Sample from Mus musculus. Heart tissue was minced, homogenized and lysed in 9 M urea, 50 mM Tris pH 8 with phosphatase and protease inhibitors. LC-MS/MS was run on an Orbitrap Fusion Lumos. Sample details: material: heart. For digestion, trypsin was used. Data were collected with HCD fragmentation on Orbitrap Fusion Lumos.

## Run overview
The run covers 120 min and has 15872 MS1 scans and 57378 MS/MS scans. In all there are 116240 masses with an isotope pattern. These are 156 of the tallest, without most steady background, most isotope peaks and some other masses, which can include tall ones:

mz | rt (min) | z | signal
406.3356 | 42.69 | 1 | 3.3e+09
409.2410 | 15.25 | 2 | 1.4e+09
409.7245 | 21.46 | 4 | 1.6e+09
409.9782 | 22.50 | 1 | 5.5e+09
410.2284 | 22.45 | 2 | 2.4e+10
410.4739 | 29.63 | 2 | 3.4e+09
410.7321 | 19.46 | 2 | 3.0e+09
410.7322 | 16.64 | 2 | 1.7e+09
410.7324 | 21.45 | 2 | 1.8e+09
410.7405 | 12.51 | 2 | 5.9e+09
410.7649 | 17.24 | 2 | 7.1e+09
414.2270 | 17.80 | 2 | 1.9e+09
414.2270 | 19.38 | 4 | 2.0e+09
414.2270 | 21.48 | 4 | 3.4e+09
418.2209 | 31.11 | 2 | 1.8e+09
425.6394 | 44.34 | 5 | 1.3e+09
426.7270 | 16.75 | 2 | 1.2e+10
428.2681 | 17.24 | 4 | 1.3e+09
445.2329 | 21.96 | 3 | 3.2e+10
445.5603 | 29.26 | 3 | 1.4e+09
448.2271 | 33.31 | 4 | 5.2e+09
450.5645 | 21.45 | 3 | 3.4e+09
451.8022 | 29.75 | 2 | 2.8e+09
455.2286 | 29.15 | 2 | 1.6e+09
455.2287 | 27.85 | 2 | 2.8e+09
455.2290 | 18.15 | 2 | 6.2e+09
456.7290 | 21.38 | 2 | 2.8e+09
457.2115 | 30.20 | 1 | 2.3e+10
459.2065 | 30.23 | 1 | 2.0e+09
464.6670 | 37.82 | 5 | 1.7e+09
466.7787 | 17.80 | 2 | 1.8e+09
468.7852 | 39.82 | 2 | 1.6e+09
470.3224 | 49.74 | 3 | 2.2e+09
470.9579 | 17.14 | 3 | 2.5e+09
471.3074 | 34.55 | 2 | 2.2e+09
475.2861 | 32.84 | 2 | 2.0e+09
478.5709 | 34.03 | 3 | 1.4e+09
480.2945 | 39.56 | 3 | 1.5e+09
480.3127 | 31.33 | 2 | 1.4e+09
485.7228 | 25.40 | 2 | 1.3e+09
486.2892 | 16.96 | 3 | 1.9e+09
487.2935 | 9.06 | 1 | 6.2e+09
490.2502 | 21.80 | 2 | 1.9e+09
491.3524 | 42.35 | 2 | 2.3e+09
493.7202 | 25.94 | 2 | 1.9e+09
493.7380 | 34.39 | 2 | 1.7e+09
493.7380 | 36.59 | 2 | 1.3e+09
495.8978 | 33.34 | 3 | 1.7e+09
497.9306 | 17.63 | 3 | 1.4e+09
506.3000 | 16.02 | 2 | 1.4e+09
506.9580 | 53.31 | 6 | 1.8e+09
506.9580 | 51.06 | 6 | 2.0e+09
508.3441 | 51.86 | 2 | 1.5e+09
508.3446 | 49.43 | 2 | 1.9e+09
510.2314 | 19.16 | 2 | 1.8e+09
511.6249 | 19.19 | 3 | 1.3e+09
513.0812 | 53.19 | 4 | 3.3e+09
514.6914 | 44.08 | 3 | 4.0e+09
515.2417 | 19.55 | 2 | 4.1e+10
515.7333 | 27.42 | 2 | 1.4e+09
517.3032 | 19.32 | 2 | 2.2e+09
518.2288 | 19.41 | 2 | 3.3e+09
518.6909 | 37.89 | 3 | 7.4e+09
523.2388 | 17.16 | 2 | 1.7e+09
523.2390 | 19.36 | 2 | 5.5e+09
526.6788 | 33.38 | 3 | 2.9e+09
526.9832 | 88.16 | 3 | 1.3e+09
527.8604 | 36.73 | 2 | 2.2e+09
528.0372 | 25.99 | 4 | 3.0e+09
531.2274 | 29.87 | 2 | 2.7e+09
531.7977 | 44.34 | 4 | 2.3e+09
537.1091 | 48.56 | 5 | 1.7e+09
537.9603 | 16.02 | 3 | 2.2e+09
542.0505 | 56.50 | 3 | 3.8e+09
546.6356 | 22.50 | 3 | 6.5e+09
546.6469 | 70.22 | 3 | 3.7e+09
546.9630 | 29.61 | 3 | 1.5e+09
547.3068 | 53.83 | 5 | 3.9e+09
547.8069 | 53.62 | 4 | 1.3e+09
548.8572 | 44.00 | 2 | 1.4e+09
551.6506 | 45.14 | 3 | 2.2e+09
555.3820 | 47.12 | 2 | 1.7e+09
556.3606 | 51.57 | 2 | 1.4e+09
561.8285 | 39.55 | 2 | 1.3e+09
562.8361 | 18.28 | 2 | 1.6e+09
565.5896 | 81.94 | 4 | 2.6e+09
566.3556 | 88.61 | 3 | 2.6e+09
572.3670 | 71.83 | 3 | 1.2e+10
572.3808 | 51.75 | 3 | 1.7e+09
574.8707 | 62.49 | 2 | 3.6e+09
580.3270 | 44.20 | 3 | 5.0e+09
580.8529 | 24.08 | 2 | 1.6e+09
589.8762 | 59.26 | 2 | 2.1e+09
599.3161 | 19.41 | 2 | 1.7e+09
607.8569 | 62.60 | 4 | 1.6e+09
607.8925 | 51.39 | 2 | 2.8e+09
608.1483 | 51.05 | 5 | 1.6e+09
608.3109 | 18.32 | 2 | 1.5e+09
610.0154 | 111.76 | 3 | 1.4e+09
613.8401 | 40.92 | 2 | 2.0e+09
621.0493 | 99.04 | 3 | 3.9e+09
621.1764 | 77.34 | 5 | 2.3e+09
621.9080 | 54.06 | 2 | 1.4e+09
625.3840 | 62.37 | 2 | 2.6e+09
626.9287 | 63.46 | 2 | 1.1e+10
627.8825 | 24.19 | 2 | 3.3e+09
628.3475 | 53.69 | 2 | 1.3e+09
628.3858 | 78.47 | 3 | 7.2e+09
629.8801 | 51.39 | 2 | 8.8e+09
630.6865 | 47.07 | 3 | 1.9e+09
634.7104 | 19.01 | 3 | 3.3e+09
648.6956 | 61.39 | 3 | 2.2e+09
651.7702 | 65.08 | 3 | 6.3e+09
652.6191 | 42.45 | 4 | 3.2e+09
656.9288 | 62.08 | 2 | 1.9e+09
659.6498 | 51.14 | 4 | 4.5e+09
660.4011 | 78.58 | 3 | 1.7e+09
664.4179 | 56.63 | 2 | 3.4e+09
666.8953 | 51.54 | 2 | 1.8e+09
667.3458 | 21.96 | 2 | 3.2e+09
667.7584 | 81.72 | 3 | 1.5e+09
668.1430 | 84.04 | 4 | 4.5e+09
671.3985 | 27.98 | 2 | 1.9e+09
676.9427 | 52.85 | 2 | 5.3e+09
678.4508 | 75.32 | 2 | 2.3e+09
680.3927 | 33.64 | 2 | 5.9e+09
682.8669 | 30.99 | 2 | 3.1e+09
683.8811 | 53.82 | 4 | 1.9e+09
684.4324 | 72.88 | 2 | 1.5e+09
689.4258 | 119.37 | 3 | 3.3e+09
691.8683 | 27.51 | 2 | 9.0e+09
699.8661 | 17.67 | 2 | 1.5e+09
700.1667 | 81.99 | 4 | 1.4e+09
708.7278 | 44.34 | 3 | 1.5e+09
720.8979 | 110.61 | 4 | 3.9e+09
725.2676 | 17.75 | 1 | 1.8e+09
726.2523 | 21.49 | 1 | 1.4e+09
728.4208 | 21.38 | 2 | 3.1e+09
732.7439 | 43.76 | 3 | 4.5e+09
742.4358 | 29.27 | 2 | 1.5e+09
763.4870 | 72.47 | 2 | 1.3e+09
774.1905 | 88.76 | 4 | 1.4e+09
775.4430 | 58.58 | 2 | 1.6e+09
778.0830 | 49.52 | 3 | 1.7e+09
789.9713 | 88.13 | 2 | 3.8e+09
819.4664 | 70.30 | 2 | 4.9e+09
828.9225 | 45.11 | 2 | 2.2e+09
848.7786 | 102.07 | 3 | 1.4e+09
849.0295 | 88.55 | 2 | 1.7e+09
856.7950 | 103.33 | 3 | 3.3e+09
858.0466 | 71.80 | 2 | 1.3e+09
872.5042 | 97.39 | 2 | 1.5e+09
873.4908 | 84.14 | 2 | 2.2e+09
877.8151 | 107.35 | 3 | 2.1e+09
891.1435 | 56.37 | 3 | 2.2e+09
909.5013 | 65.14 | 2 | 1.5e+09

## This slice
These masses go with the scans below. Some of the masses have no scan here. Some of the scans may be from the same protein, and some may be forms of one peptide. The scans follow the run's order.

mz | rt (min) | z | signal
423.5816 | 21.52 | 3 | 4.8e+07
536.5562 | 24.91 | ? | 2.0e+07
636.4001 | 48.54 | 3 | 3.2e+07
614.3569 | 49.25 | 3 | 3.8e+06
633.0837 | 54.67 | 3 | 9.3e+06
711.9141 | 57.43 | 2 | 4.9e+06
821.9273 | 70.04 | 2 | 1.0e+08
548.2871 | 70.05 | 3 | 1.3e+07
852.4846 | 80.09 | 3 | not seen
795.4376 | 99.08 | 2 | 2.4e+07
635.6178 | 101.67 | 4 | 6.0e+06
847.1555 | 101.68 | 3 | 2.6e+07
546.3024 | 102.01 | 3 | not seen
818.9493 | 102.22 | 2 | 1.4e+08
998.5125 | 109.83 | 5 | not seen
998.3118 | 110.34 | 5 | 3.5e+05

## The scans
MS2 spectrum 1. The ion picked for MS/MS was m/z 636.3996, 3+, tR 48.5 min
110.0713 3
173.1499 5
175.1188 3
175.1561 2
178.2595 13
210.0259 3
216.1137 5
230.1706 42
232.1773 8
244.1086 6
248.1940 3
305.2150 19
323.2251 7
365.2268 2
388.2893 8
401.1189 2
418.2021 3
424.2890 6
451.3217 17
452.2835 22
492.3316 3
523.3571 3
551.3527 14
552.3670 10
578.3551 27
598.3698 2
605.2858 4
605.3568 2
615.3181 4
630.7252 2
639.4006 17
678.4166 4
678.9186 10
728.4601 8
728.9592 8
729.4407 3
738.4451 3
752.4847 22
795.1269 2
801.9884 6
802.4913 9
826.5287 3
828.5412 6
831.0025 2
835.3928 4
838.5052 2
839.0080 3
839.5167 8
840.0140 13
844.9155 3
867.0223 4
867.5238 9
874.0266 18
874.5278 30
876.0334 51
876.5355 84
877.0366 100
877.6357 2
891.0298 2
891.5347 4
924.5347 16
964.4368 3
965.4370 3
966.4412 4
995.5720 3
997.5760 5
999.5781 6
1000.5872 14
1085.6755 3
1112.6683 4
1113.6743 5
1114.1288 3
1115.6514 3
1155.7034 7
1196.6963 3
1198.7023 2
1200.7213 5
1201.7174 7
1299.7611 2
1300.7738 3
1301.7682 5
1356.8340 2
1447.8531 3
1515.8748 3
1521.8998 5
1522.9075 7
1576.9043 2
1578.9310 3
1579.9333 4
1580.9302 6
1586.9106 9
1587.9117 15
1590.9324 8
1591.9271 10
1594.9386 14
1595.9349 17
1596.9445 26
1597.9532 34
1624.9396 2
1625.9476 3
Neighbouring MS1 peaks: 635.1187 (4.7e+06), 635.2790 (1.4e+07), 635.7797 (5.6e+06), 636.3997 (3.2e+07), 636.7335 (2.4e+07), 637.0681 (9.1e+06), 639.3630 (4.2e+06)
Explained peaks: y(1) +K[TMTpro] at 451.3217; y(2) +T at 552.3670; y(3) +S at 639.4006; y(4) +I at 752.4847; y(6) +GD at 924.5347; y(7) +K[TMTpro] at 1356.8340; y(7)^2 at 678.9186; y(8)^2 +V at 728.4601; b(1) +[TMTpro]-F at 452.2835; b(2) +V at 551.3527; b(3)^2 +K[TMTpro] at 492.3316; b(5) +GD at 1155.7034; b(5)^2 at 578.3551; b(7)^2 +IS at 678.4166; a(1) at 424.2890; a(2) at 523.3571; precursor-NH3^3 at 630.7252; internal K[TMTpro]GD at 605.3568; tag ion at 305.2150; y(8)^2+i at 728.9592
Call: [TMTpro]-FVK[TMTpro]GDISTK[TMTpro]
Probability correct: 0.99

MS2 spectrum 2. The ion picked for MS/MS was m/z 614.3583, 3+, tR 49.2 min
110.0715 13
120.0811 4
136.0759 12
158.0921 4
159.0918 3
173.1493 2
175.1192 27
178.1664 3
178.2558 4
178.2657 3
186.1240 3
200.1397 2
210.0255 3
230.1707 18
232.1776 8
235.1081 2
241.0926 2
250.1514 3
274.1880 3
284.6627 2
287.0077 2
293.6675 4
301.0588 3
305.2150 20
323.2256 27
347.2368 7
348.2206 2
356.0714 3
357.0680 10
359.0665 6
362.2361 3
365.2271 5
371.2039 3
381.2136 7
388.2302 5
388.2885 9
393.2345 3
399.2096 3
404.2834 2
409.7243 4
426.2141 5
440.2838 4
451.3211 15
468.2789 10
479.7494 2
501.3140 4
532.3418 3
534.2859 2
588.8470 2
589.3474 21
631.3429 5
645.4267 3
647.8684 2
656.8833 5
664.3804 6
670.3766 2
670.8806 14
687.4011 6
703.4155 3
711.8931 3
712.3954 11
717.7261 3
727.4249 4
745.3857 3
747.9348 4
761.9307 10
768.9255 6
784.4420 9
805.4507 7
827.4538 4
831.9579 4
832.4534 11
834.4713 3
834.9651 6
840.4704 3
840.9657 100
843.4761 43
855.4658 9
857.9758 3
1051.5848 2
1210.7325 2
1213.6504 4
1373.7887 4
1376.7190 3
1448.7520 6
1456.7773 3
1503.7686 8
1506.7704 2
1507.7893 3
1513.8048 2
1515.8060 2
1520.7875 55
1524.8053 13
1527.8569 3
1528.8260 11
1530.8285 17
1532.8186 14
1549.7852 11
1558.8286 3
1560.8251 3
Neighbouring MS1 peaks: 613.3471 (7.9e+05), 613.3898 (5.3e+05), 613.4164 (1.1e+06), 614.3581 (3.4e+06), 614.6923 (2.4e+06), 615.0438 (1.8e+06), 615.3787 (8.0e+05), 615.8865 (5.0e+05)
Explained peaks: y(1) +R at 175.1192; y(2) +V at 274.1880; y(3) +N at 388.2302; y(4) +I at 501.3140; y(5) +Y at 664.3804; y(7) +NK[TMTpro] at 1210.7325; y(8) +Y at 1373.7887; y(8)^2 at 687.4011; b(1) +[TMTpro]-Y at 468.2789; b(2) +Y at 631.3429; b(3) +N at 745.3857; b(4)^2 +K[TMTpro] at 589.3474; b(5)^2 +Y at 670.8806; b(6)^2 +I at 727.4249; b(7)^2 +N at 784.4420; y(1)-NH3 at 158.0921; y(3)-NH3 at 371.2039; a(1) at 440.2838; imm. Y at 136.0759; tag ion at 305.2150
Call: [TMTpro]-YYNK[TMTpro]YINVR
Probability correct: 0.99

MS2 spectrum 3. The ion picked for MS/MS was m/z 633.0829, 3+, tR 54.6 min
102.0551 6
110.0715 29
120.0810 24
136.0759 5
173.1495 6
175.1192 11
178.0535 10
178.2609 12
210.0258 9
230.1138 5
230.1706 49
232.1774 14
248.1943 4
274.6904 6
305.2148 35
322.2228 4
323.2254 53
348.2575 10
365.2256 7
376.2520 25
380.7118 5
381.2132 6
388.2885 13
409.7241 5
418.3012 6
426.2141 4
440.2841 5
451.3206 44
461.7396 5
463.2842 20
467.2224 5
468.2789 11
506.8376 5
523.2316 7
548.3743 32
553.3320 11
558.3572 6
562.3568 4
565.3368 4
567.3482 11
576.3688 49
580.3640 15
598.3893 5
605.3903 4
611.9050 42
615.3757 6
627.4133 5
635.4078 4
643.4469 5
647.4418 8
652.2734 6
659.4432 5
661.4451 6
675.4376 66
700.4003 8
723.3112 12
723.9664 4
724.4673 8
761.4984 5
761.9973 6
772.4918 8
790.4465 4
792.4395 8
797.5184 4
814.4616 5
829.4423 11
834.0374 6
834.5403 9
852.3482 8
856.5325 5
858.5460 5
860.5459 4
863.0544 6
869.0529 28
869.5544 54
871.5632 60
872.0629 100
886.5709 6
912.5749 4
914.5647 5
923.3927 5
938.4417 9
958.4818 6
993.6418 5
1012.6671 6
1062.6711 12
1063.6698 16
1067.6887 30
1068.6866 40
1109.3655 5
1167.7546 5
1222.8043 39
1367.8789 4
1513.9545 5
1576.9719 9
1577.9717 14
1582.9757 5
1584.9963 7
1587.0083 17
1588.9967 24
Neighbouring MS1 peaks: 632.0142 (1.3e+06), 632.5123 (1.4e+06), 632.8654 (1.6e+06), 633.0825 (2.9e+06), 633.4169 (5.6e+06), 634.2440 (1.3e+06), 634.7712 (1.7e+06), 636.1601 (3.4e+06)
Explained peaks: y(1) +K[TMTpro] at 451.3206; y(2) +E at 580.3640; y(3) +K[TMTpro] at 1012.6671; y(3)^2 at 506.8376; y(5) +PL at 1222.8043; y(5)^2 at 611.9050; y(6)^2 +V at 661.4451; y(8)^2 +SL at 761.4984; b(1) +[TMTpro]-A at 376.2520; b(2) +S at 463.2842; b(3) +L at 576.3688; b(4) +V at 675.4376; b(5) +P at 772.4918; b(7)^2 +LK[TMTpro] at 659.4432; b(8)^2 +E at 723.9664; y(2)-H2O at 562.3568; b(3)-H2O at 558.3572; a(1) at 348.2575; a(3) at 548.3743; a(4) at 647.4418; precursor-NH3^3 at 627.4133; internal PLK[TMTpro] at 643.4469; imm. E at 102.0551; tag ion at 305.2148; y(8)^2+i at 761.9973
Call: [TMTpro]-ASLVPLK[TMTpro]EK[TMTpro]
Probability correct: 0.99

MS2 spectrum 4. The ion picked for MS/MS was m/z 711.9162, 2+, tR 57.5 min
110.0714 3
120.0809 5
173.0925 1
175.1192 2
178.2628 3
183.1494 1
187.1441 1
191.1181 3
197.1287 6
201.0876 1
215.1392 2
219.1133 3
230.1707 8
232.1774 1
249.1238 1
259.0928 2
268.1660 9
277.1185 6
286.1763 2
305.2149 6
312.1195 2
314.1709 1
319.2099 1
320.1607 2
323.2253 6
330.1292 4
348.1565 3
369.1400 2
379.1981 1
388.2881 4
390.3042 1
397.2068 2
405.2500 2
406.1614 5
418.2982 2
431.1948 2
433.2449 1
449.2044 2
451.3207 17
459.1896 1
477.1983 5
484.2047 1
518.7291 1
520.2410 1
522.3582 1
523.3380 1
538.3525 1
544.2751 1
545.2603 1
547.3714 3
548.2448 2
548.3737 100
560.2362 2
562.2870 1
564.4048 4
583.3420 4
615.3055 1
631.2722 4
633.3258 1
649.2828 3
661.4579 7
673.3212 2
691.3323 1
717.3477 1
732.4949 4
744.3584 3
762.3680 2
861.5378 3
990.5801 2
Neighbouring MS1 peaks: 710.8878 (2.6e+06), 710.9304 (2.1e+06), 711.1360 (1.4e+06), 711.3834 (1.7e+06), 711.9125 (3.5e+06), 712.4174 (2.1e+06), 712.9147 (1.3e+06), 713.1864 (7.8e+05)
Explained peaks: y(1) +K[TMTpro] at 451.3207; y(2) +P at 548.3737; y(3) +I at 661.4579; y(4) +A at 732.4949; y(5) +E at 861.5378; y(6) +E at 990.5801; b(2) +LT at 215.1392; b(3) +A at 286.1763; b(4) +F at 433.2449; b(5) +E at 562.2870; b(6) +E at 691.3323; b(7) +A at 762.3680; b(2)-H2O at 197.1287; b(3)-H2O at 268.1660; b(5)-H2O at 544.2751; b(6)-H2O at 673.3212; b(7)-H2O at 744.3584; a(2) at 187.1441; a(4) at 405.2500; internal TA at 173.0925; internal AF-CO at 191.1181; internal EA at 201.0876; internal AF at 219.1133; internal FE-CO at 249.1238; internal EE at 259.0928; internal FE at 277.1185; internal EEA-H2O at 312.1195; internal EAI at 314.1709; internal TAF at 320.1607; internal EEA at 330.1292; internal AFE at 348.1565; internal FEE at 406.1614; internal TAFE at 449.2044; internal AFEE at 477.1983; imm. F at 120.0809; tag ion at 305.2149
Call: LTAFEEAIPK[TMTpro]
Probability correct: 0.99

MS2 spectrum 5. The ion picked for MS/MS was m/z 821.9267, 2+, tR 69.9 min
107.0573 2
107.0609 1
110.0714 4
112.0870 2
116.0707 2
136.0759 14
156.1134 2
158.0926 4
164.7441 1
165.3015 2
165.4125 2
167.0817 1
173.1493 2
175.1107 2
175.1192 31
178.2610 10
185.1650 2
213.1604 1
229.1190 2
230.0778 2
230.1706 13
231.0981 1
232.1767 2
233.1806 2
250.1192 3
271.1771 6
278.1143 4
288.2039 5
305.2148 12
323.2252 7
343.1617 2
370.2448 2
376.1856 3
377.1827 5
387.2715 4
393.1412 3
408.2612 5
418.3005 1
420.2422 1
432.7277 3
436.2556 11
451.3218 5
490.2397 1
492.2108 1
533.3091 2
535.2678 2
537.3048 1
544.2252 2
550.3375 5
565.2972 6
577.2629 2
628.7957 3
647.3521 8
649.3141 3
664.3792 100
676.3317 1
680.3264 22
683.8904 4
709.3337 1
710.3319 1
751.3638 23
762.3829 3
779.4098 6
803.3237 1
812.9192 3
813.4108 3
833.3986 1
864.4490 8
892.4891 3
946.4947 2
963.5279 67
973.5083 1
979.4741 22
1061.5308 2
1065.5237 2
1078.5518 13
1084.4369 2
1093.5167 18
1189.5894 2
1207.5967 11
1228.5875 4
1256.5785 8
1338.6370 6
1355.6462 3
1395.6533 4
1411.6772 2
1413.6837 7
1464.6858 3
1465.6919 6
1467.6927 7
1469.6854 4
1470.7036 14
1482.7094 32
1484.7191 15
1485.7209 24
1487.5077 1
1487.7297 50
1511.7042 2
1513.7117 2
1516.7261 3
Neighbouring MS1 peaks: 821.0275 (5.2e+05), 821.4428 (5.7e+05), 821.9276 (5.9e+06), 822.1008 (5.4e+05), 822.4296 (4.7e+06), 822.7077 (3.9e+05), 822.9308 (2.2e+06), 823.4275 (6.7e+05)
Explained peaks: y(1) +R at 175.1192; y(2) +I at 288.2039; y(3) +V at 387.2715; y(4) +Y at 550.3375; y(5) +N at 664.3792; y(6) +D at 779.4098; y(7) +L at 892.4891; y(8) +A at 963.5279; y(9) +D at 1078.5518; y(10) +E at 1207.5967; b(1) +[TMTpro]-M at 436.2556; b(2) +E at 565.2972; b(3) +D at 680.3264; b(4) +A at 751.3638; b(5) +L at 864.4490; b(6) +D at 979.4741; b(7) +N at 1093.5167; b(8) +Y at 1256.5785; b(9) +V at 1355.6462; y(1)-NH3 at 158.0926; y(2)-NH3 at 271.1771; y(3)-NH3 at 370.2448; y(4)-NH3 at 533.3091; y(5)-NH3 at 647.3521; y(6)-NH3 at 762.3829; y(8)-NH3 at 946.4947; y(9)-NH3 at 1061.5308; y(10)-H2O at 1189.5894; a(1) at 408.2612; a(2) at 537.3048; a(7) at 1065.5237; a(8) at 1228.5875; precursor-H2O^2 at 812.9192; precursor-NH3^2 at 813.4108; internal VI-CO at 185.1650; internal VI at 213.1604; internal LD at 229.1190; internal DN at 230.0778; internal NY-CO at 250.1192; internal NY at 278.1143; internal LDN at 343.1617; internal NYV at 377.1827; internal DNY at 393.1412; internal DNYV at 492.2108; imm. R-NH3 at 112.0870; imm. Y at 136.0759; tag ion at 305.2148
Call: [TMTpro]-MEDALDNYVIR
Probability correct: 0.99

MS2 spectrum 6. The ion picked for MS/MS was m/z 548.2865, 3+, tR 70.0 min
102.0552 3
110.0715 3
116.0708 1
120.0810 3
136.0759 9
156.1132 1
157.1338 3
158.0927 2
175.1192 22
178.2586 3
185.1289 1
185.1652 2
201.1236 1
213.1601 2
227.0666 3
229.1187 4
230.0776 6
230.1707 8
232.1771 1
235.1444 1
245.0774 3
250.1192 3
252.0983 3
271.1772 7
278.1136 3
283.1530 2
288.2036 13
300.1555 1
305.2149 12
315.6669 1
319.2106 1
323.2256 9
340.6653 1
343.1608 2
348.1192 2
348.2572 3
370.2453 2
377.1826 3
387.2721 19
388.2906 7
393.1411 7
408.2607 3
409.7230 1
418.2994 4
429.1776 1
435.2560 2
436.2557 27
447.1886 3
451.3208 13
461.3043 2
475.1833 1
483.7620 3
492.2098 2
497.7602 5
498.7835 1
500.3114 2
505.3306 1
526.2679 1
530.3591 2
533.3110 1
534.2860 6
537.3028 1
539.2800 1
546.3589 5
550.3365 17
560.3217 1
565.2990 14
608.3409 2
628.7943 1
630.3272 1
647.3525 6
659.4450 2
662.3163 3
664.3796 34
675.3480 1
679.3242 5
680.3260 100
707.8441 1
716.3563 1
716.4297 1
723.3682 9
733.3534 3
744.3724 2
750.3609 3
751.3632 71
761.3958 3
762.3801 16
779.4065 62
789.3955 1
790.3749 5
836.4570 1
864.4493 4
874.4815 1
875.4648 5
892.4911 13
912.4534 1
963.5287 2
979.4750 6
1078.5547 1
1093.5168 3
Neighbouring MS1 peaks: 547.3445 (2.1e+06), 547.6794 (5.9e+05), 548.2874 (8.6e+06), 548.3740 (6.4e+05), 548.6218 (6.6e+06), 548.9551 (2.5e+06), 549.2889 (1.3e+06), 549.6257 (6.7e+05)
The same neutral mass as scan 5, at another charge and at about the same time. Recurring here: scan 5's y(2), y(3), y(4), y(5), y(6), y(7), y(8) and y(9).
Explained peaks: y(1) +R at 175.1192; y(2) +I at 288.2036; y(3) +V at 387.2721; y(4) +Y at 550.3365; y(5) +N at 664.3796; y(6) +D at 779.4065; y(7) +L at 892.4911; y(8) +A at 963.5287; y(9) +D at 1078.5547; b(1) +[TMTpro]-M at 436.2557; b(2) +E at 565.2990; b(3) +D at 680.3260; b(4) +A at 751.3632; b(5) +L at 864.4493; b(6) +D at 979.4750; b(7) +N at 1093.5168; y(1)-NH3 at 158.0927; y(2)-NH3 at 271.1772; y(3)-NH3 at 370.2453; y(4)-NH3 at 533.3110; y(5)-NH3 at 647.3525; y(6)-H2O at 761.3958; y(6)-NH3 at 762.3801; y(7)-H2O at 874.4815; y(7)-NH3 at 875.4648; b(3)-H2O at 662.3163; b(4)-H2O at 733.3534; a(1) at 408.2607; a(2) at 537.3028; a(4) at 723.3682; a(5) at 836.4570; internal AL-CO at 157.1338; internal AL at 185.1289; internal VI-CO at 185.1652; internal LD-CO at 201.1236; internal VI at 213.1601; internal ED-H2O at 227.0666; internal LD at 229.1187; internal DN at 230.0776; internal ED at 245.0774; internal NY-CO at 250.1192; internal NY at 278.1136; internal DAL at 300.1555; internal LDN at 343.1608; internal NYV at 377.1826; internal DNY at 393.1411; internal DNYV at 492.2098; imm. E at 102.0552; imm. Y at 136.0759; tag ion at 305.2149
Call: [TMTpro]-MEDALDNYVIR
Probability correct: 0.99

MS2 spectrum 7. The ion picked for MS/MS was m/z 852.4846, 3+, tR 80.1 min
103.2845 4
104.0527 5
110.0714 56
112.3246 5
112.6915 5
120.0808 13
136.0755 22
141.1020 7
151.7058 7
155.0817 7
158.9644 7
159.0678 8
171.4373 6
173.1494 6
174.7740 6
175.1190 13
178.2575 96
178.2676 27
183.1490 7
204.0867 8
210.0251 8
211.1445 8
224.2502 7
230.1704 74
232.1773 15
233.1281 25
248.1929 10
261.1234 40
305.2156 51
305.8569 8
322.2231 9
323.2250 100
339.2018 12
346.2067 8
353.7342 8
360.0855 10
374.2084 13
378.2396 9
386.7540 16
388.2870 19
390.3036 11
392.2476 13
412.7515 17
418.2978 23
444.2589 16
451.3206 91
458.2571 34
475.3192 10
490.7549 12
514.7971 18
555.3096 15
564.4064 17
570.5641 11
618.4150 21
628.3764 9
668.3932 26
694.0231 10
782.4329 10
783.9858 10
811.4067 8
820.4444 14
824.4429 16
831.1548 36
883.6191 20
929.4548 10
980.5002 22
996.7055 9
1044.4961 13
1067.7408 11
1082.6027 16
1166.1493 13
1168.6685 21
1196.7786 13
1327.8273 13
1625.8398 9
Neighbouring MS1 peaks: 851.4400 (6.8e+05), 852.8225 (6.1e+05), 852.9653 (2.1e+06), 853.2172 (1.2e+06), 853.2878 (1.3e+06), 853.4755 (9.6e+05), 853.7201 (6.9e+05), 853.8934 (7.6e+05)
Explained peaks: y(1) +K[TMTpro] at 451.3206; y(2) +K[TMTpro] at 883.6191; y(3) +I at 996.7055; y(4) +A at 1067.7408; y(5) +E at 1196.7786; y(6) +M at 1327.8273; y(13)^2 at 1082.6027; b(1) +[TMTpro]-S at 392.2476; b(2) +Y at 555.3096; b(3) +L at 668.3932; b(4) +N at 782.4329; b(6) +M[Oxidation]D at 1044.4961; b(6)-CH4SO at 980.5002; precursor-CH4SO^3 at 831.1548; imm. M at 104.0527; imm. Y at 136.0755; tag ion at 305.2156
Call: [TMTpro]-SYLNM[Oxidation]DAIMEAIK[TMTpro]K[TMTpro]
Probability correct: 0.99

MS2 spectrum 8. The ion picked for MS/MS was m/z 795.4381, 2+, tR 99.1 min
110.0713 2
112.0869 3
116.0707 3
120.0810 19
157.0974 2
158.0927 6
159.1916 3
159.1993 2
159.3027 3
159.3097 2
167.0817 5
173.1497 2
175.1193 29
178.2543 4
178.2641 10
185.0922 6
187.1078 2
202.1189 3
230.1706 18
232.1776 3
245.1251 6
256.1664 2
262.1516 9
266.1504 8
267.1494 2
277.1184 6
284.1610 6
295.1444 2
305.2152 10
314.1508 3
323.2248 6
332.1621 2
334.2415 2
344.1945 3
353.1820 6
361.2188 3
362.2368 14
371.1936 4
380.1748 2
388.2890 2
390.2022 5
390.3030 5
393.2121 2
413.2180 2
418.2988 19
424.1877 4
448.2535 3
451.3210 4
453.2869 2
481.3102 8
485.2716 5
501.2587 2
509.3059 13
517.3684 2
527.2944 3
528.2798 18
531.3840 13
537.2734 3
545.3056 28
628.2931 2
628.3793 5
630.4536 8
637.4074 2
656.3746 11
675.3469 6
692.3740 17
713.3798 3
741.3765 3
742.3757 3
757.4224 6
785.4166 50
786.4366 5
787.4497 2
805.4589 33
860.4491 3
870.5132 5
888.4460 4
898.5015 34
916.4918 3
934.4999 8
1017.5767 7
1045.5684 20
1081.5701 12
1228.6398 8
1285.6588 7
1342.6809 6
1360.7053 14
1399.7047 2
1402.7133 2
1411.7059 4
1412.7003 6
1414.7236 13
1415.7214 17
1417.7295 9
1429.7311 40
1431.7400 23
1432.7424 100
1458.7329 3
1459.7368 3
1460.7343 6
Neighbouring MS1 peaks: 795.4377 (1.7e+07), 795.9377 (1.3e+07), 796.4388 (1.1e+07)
Explained peaks: y(1) +R at 175.1193; y(2) +S at 262.1516; y(3) +V at 361.2188; y(4) +S at 448.2535; y(5) +P at 545.3056; y(6) +F at 692.3740; y(7) +L at 805.4589; y(8) +E at 934.4999; y(9) +F at 1081.5701; y(10) +F at 1228.6398; b(1) +[TMTpro]-G at 362.2368; b(2) +F at 509.3059; b(3) +F at 656.3746; b(4) +E at 785.4166; b(5) +L at 898.5015; b(6) +F at 1045.5684; y(1)-NH3 at 158.0927; y(2)-NH3 at 245.1251; y(3)-NH3 at 344.1945; y(5)-H2O at 527.2944; y(5)-NH3 at 528.2798; y(6)-NH3 at 675.3469; y(7)-H2O at 787.4497; y(8)-H2O at 916.4918; a(1) at 334.2415; a(2) at 481.3102; a(3) at 628.3793; a(4) at 757.4224; a(6) at 1017.5767; precursor-H2O^2 at 786.4366; internal PS-CO at 157.0974; internal PS-H2O at 167.0817; internal PS at 185.0922; internal SV at 187.1078; internal PSV-H2O at 266.1504; internal FF-CO at 267.1494; internal FE at 277.1184; internal PSV at 284.1610; internal FF at 295.1444; internal FPS-H2O at 314.1508; internal FPS at 332.1621; internal PSVS at 371.1936; internal FEL at 390.2022; internal FFE at 424.1877; internal FFEL at 537.2734; imm. R-NH3 at 112.0869; imm. F at 120.0810; tag ion at 305.2152
Call: [TMTpro]-GFFELFPSVSR
Probability correct: 0.99

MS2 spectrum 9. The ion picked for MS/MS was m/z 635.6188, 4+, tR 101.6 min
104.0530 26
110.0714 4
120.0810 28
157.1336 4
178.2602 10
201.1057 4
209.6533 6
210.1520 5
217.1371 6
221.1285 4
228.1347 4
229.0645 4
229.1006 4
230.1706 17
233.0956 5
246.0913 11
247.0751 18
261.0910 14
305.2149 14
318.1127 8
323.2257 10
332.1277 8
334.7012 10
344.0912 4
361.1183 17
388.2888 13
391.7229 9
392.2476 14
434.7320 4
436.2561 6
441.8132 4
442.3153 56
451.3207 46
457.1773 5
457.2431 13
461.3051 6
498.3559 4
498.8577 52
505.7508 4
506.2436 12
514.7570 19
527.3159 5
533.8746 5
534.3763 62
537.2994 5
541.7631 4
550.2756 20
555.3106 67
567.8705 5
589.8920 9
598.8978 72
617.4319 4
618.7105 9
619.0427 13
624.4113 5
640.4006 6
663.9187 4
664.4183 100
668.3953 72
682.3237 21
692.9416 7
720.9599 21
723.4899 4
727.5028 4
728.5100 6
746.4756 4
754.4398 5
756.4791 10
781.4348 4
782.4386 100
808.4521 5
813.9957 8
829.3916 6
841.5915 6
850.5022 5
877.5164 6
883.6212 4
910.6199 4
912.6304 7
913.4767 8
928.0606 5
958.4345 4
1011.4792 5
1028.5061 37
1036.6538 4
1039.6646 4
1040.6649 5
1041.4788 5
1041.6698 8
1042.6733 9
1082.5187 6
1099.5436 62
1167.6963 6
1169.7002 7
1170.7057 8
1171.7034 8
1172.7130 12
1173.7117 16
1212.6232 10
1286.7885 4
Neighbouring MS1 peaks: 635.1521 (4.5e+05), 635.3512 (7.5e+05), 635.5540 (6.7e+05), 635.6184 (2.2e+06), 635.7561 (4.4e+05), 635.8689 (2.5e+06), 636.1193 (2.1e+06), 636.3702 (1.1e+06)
Against scan 7, this peptide measures about 15.99 Da lighter. The peaks in common include scan 7's b(1), b(2), b(3), b(4), y(1) and y(2). Shifted by that mass: scan 7's b(6) to 1028.5061.
Explained peaks: y(1) +K[TMTpro] at 451.3207; y(2) +K[TMTpro] at 883.6212; y(2)^2 at 442.3153; y(3)^2 +I at 498.8577; y(4)^2 +A at 534.3763; y(5)^2 +E at 598.8978; y(6)^2 +M at 664.4183; y(7)^2 +I at 720.9599; y(8)^2 +A at 756.4791; y(9)^2 +D at 813.9957; b(1) +[TMTpro]-S at 392.2476; b(2) +Y at 555.3106; b(3) +L at 668.3953; b(4) +N at 782.4386; b(5) +M at 913.4767; b(6) +D at 1028.5061; b(7) +A at 1099.5436; b(8) +I at 1212.6232; y(5)-H2O^2 at 589.8920; b(2)-H2O at 537.2994; b(6)-NH3 at 1011.4792; b(7)-NH3 at 1082.5187; a(2) at 527.3159; a(3) at 640.4006; a(4) at 754.4398; internal LN at 228.1347; internal ME-CO at 233.0956; internal NM at 246.0913; internal MD at 247.0751; internal ME at 261.0910; internal MDA at 318.1127; internal MEA at 332.1277; internal NMD at 361.1183; internal AIK[TMTpro] at 617.4319; internal EAIK[TMTpro] at 746.4756; imm. M at 104.0530; tag ion at 305.2149
Call: [TMTpro]-SYLNMDAIMEAIK[TMTpro]K[TMTpro]
Probability correct: 0.99

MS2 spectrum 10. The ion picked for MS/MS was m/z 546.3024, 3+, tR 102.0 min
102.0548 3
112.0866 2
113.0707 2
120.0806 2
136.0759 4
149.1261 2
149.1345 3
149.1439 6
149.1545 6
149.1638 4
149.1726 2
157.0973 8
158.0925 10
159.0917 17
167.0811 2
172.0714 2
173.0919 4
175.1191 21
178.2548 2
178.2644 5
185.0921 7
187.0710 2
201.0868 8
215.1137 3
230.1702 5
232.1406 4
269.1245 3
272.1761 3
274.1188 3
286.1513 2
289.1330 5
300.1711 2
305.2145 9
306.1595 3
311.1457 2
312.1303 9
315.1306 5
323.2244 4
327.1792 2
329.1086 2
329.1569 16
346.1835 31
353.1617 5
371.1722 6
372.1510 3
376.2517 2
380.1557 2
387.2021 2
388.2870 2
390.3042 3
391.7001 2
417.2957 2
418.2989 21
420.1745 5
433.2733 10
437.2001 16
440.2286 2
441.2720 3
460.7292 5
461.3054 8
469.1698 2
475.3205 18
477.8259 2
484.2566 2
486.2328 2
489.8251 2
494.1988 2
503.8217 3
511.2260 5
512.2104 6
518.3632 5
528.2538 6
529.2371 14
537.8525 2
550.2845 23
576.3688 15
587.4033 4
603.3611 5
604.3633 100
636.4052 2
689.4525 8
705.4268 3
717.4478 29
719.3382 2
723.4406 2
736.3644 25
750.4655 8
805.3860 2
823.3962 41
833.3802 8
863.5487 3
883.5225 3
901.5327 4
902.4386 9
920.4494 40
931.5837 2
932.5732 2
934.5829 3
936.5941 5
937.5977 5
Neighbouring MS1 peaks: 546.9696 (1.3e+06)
Explained peaks: y(1) +R at 175.1191; y(2) +M at 306.1595; y(3) +M at 437.2001; y(4) +I at 550.2845; y(5) +W at 736.3644; y(6) +S at 823.3962; y(7) +P at 920.4494; y(7)^2 at 460.7292; b(1) +[TMTpro]-L at 418.2989; b(2) +G at 475.3205; b(3) +E at 604.3633; b(4) +L at 717.4478; b(6) +PS at 901.5327; y(1)-NH3 at 158.0925; y(2)-NH3 at 289.1330; y(3)-NH3 at 420.1745; y(5)-NH3 at 719.3382; y(6)-H2O at 805.3860; y(7)-H2O at 902.4386; b(6)-H2O at 883.5225; a(1) at 390.3042; a(3) at 576.3688; a(4) at 689.4525; internal PS-CO at 157.0973; internal PS-H2O at 167.0811; internal PS at 185.0921; internal GE at 187.0710; internal WI-CO at 272.1761; internal SW at 274.1188; internal WI at 300.1711; internal PSW-H2O at 353.1617; internal PSW at 371.1722; internal SWI at 387.2021; internal LPSW at 484.2566; imm. E at 102.0548; imm. R-NH3 at 112.0866; imm. W at 159.0917; tag ion at 305.2145
Call: [TMTpro]-LGELPSWIMMR
Probability correct: 0.99

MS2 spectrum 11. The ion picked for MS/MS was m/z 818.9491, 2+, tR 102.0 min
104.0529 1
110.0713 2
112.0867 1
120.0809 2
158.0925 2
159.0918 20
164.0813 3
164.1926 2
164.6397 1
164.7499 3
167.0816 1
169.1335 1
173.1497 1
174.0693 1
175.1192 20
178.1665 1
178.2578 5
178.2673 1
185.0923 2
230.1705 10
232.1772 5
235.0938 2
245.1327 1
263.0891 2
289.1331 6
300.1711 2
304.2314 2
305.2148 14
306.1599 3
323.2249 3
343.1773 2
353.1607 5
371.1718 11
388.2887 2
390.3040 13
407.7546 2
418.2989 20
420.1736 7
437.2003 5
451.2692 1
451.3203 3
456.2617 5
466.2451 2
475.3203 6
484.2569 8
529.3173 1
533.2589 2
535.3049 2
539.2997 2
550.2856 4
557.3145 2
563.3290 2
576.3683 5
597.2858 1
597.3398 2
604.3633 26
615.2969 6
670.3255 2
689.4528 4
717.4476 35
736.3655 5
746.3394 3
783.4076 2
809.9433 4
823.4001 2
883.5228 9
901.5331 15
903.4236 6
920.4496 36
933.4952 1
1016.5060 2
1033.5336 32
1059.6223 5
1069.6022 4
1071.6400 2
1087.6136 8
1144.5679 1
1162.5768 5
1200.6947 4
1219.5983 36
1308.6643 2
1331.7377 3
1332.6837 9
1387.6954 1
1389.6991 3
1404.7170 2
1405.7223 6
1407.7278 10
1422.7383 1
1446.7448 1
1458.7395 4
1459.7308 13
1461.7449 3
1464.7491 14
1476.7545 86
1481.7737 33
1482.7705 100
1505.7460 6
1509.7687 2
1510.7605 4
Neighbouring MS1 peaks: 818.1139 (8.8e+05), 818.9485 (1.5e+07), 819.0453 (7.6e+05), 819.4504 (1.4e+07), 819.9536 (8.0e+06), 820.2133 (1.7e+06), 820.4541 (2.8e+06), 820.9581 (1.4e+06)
The same neutral mass as scan 10, in a different charge state and at about the same time. Shared peaks include that scan's b(6), y(1), y(2), y(3), y(4), y(5), y(6) and y(7).
Explained peaks: y(1) +R at 175.1192; y(2) +M at 306.1599; y(3) +M at 437.2003; y(4) +I at 550.2856; y(5) +W at 736.3655; y(6) +S at 823.4001; y(7) +P at 920.4496; y(8) +L at 1033.5336; y(9) +E at 1162.5768; y(10) +G at 1219.5983; b(1) +[TMTpro]-L at 418.2989; b(2) +G at 475.3203; b(3) +E at 604.3633; b(4) +L at 717.4476; b(6) +PS at 901.5331; b(7) +W at 1087.6136; b(8) +I at 1200.6947; b(9) +M at 1331.7377; y(1)-NH3 at 158.0925; y(2)-NH3 at 289.1331; y(3)-NH3 at 420.1736; y(4)-NH3 at 533.2589; y(7)-NH3 at 903.4236; y(8)-NH3 at 1016.5060; y(9)-H2O at 1144.5679; b(6)-H2O at 883.5228; b(7)-H2O at 1069.6022; a(1) at 390.3040; a(3) at 576.3683; a(4) at 689.4528; a(7) at 1059.6223; precursor-H2O^2 at 809.9433; internal PS-H2O at 167.0816; internal PS at 185.0923; internal MM-CO at 235.0938; internal IM at 245.1327; internal MM at 263.0891; internal WI at 300.1711; internal PSW-H2O at 353.1607; internal PSW at 371.1718; internal LPSW at 484.2569; internal PSWIM at 615.2969; internal PSWIMM at 746.3394; imm. M at 104.0529; imm. R-NH3 at 112.0867; imm. W at 159.0918; tag ion at 305.2148
Call: [TMTpro]-LGELPSWIMMR
Probability correct: 0.99

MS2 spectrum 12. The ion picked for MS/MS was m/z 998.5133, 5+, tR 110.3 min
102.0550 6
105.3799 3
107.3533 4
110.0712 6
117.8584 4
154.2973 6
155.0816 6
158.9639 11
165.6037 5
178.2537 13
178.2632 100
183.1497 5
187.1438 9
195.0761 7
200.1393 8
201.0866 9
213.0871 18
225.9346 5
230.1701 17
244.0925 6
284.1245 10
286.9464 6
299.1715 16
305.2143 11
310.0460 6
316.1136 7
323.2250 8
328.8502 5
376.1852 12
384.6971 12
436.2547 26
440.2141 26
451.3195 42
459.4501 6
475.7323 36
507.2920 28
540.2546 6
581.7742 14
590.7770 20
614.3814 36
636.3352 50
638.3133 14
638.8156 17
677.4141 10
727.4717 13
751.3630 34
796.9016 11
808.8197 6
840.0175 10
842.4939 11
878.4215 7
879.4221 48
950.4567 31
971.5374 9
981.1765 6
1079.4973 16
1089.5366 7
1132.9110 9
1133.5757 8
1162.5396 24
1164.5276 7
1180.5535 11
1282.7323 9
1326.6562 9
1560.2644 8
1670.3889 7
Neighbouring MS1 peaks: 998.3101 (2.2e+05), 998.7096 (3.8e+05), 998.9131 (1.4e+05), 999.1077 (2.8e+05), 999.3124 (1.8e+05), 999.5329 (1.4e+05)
Explained peaks: y(1) +K[TMTpro] at 451.3195; y(2) +Y at 614.3814; y(3) +I at 727.4717; y(4) +D at 842.4939; y(5) +E at 971.5374; y(23)^3 at 1132.9110; b(1) +[TMTpro]-M at 436.2547; b(2) +A at 507.2920; b(3) +E at 636.3352; b(4) +D at 751.3630; b(5) +Q at 879.4221; b(6) +A at 950.4567; b(7) +E at 1079.4973; b(8) +T at 1180.5535; b(8)-H2O at 1162.5396; internal AE at 201.0866; internal DQ at 244.0925; internal IAN at 299.1715; internal AED at 316.1136; imm. E at 102.0550; imm. H at 110.0712; tag ion at 305.2143
Call: [TMTpro]-MAEDQAETIANLIEEC[Carbamidomethyl]GGLEK[TMTpro]IEQLQNHENEDIYK[TMTpro] isolated at M+1
Probability correct: 0.75
Runners-up: [TMTpro]-MAEDQAETIAN[Deamidated]LIEEC[Carbamidomethyl]GGLEK[TMTpro]IEQLQNHENEDIYK[TMTpro] (0.05)
Deamidation and a 13C precursor both add about 1 Da.

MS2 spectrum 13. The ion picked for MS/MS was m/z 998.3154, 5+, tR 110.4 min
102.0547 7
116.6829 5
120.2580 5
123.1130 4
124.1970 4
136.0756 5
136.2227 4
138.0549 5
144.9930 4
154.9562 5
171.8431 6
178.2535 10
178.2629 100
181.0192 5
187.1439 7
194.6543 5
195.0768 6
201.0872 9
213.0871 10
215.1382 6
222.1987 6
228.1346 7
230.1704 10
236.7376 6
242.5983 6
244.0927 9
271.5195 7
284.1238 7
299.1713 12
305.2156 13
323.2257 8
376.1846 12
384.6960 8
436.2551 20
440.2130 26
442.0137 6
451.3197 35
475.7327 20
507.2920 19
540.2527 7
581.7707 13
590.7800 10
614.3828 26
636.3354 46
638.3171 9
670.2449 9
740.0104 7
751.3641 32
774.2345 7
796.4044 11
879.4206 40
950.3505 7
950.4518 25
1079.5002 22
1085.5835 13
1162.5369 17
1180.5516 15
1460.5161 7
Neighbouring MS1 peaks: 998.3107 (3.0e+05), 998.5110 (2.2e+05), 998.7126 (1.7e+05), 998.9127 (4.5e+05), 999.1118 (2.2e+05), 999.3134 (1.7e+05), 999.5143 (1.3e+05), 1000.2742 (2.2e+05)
Explained peaks: y(1) +K[TMTpro] at 451.3197; y(2) +Y at 614.3828; y(6) at 1085.5835; b(1) +[TMTpro]-M at 436.2551; b(2) +A at 507.2920; b(3) +E at 636.3354; b(4) +D at 751.3641; b(5) +Q at 879.4206; b(6) +A at 950.4518; b(7) +E at 1079.5002; b(8) +T at 1180.5516; b(8)-H2O at 1162.5369; internal TI-CO at 187.1439; internal AE at 201.0872; internal TI at 215.1382; internal NL at 228.1346; internal DQ at 244.0927; internal IAN at 299.1713; imm. E at 102.0547; imm. Y at 136.0756; tag ion at 305.2156
Call: [TMTpro]-MAEDQAETIANLIEEC[Carbamidomethyl]GGLEK[TMTpro]IEQLQNHENEDIYK[TMTpro]
Probability correct: 0.90

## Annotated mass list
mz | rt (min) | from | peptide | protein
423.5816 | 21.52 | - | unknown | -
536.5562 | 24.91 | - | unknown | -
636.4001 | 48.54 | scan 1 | [TMTpro]-FVK[TMTpro]GDISTK[TMTpro] | Pcca
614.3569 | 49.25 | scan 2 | [TMTpro]-YYNK[TMTpro]YINVR | Atp5mf
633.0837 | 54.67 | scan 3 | [TMTpro]-ASLVPLK[TMTpro]EK[TMTpro] | Atp5mf
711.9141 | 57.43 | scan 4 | LTAFEEAIPK[TMTpro] | Dnpep
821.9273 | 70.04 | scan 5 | [TMTpro]-MEDALDNYVIR | Pcca
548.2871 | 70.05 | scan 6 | [TMTpro]-MEDALDNYVIR | Pcca
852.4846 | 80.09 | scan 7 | [TMTpro]-SYLNM[Oxidation]DAIMEAIK[TMTpro]K[TMTpro] | Pcca
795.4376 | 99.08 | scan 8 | [TMTpro]-GFFELFPSVSR | Dnpep
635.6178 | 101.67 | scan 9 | [TMTpro]-SYLNMDAIMEAIK[TMTpro]K[TMTpro] | Pcca
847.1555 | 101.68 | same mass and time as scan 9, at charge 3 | [TMTpro]-SYLNMDAIMEAIK[TMTpro]K[TMTpro] | Pcca
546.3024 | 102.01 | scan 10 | [TMTpro]-LGELPSWIMMR | Atp5mf
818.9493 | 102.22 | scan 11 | [TMTpro]-LGELPSWIMMR | Atp5mf
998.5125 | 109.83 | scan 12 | [TMTpro]-MAEDQAETIANLIEEC[Carbamidomethyl]GGLEK[TMTpro]IEQLQNHENEDIYK[TMTpro] isolated at M+1 (uncertain) | Kpna4, if the peptide is right
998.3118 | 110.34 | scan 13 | [TMTpro]-MAEDQAETIANLIEEC[Carbamidomethyl]GGLEK[TMTpro]IEQLQNHENEDIYK[TMTpro] | Kpna4

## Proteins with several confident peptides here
- Scans 1, 5, 6, 7 and 9: 3 peptides of Propionyl-CoA carboxylase alpha chain, mitochondrial (Pcca, Q91ZA3). These scans cover residues 116-129, 462-472 and 490-498 of its 724 residues.
- Scans 2, 3, 10 and 11: 3 peptides of ATP synthase F(0) complex subunit f, mitochondrial (Atp5mf, P56135). These scans cover residues 2-10, 17-27 and 45-53 of its 88 residues.
- Scans 4 and 8: 2 peptides of Aspartyl aminopeptidase (Dnpep, Q9Z2W0). These scans cover residues 328-337 and 458-468 of its 473 residues.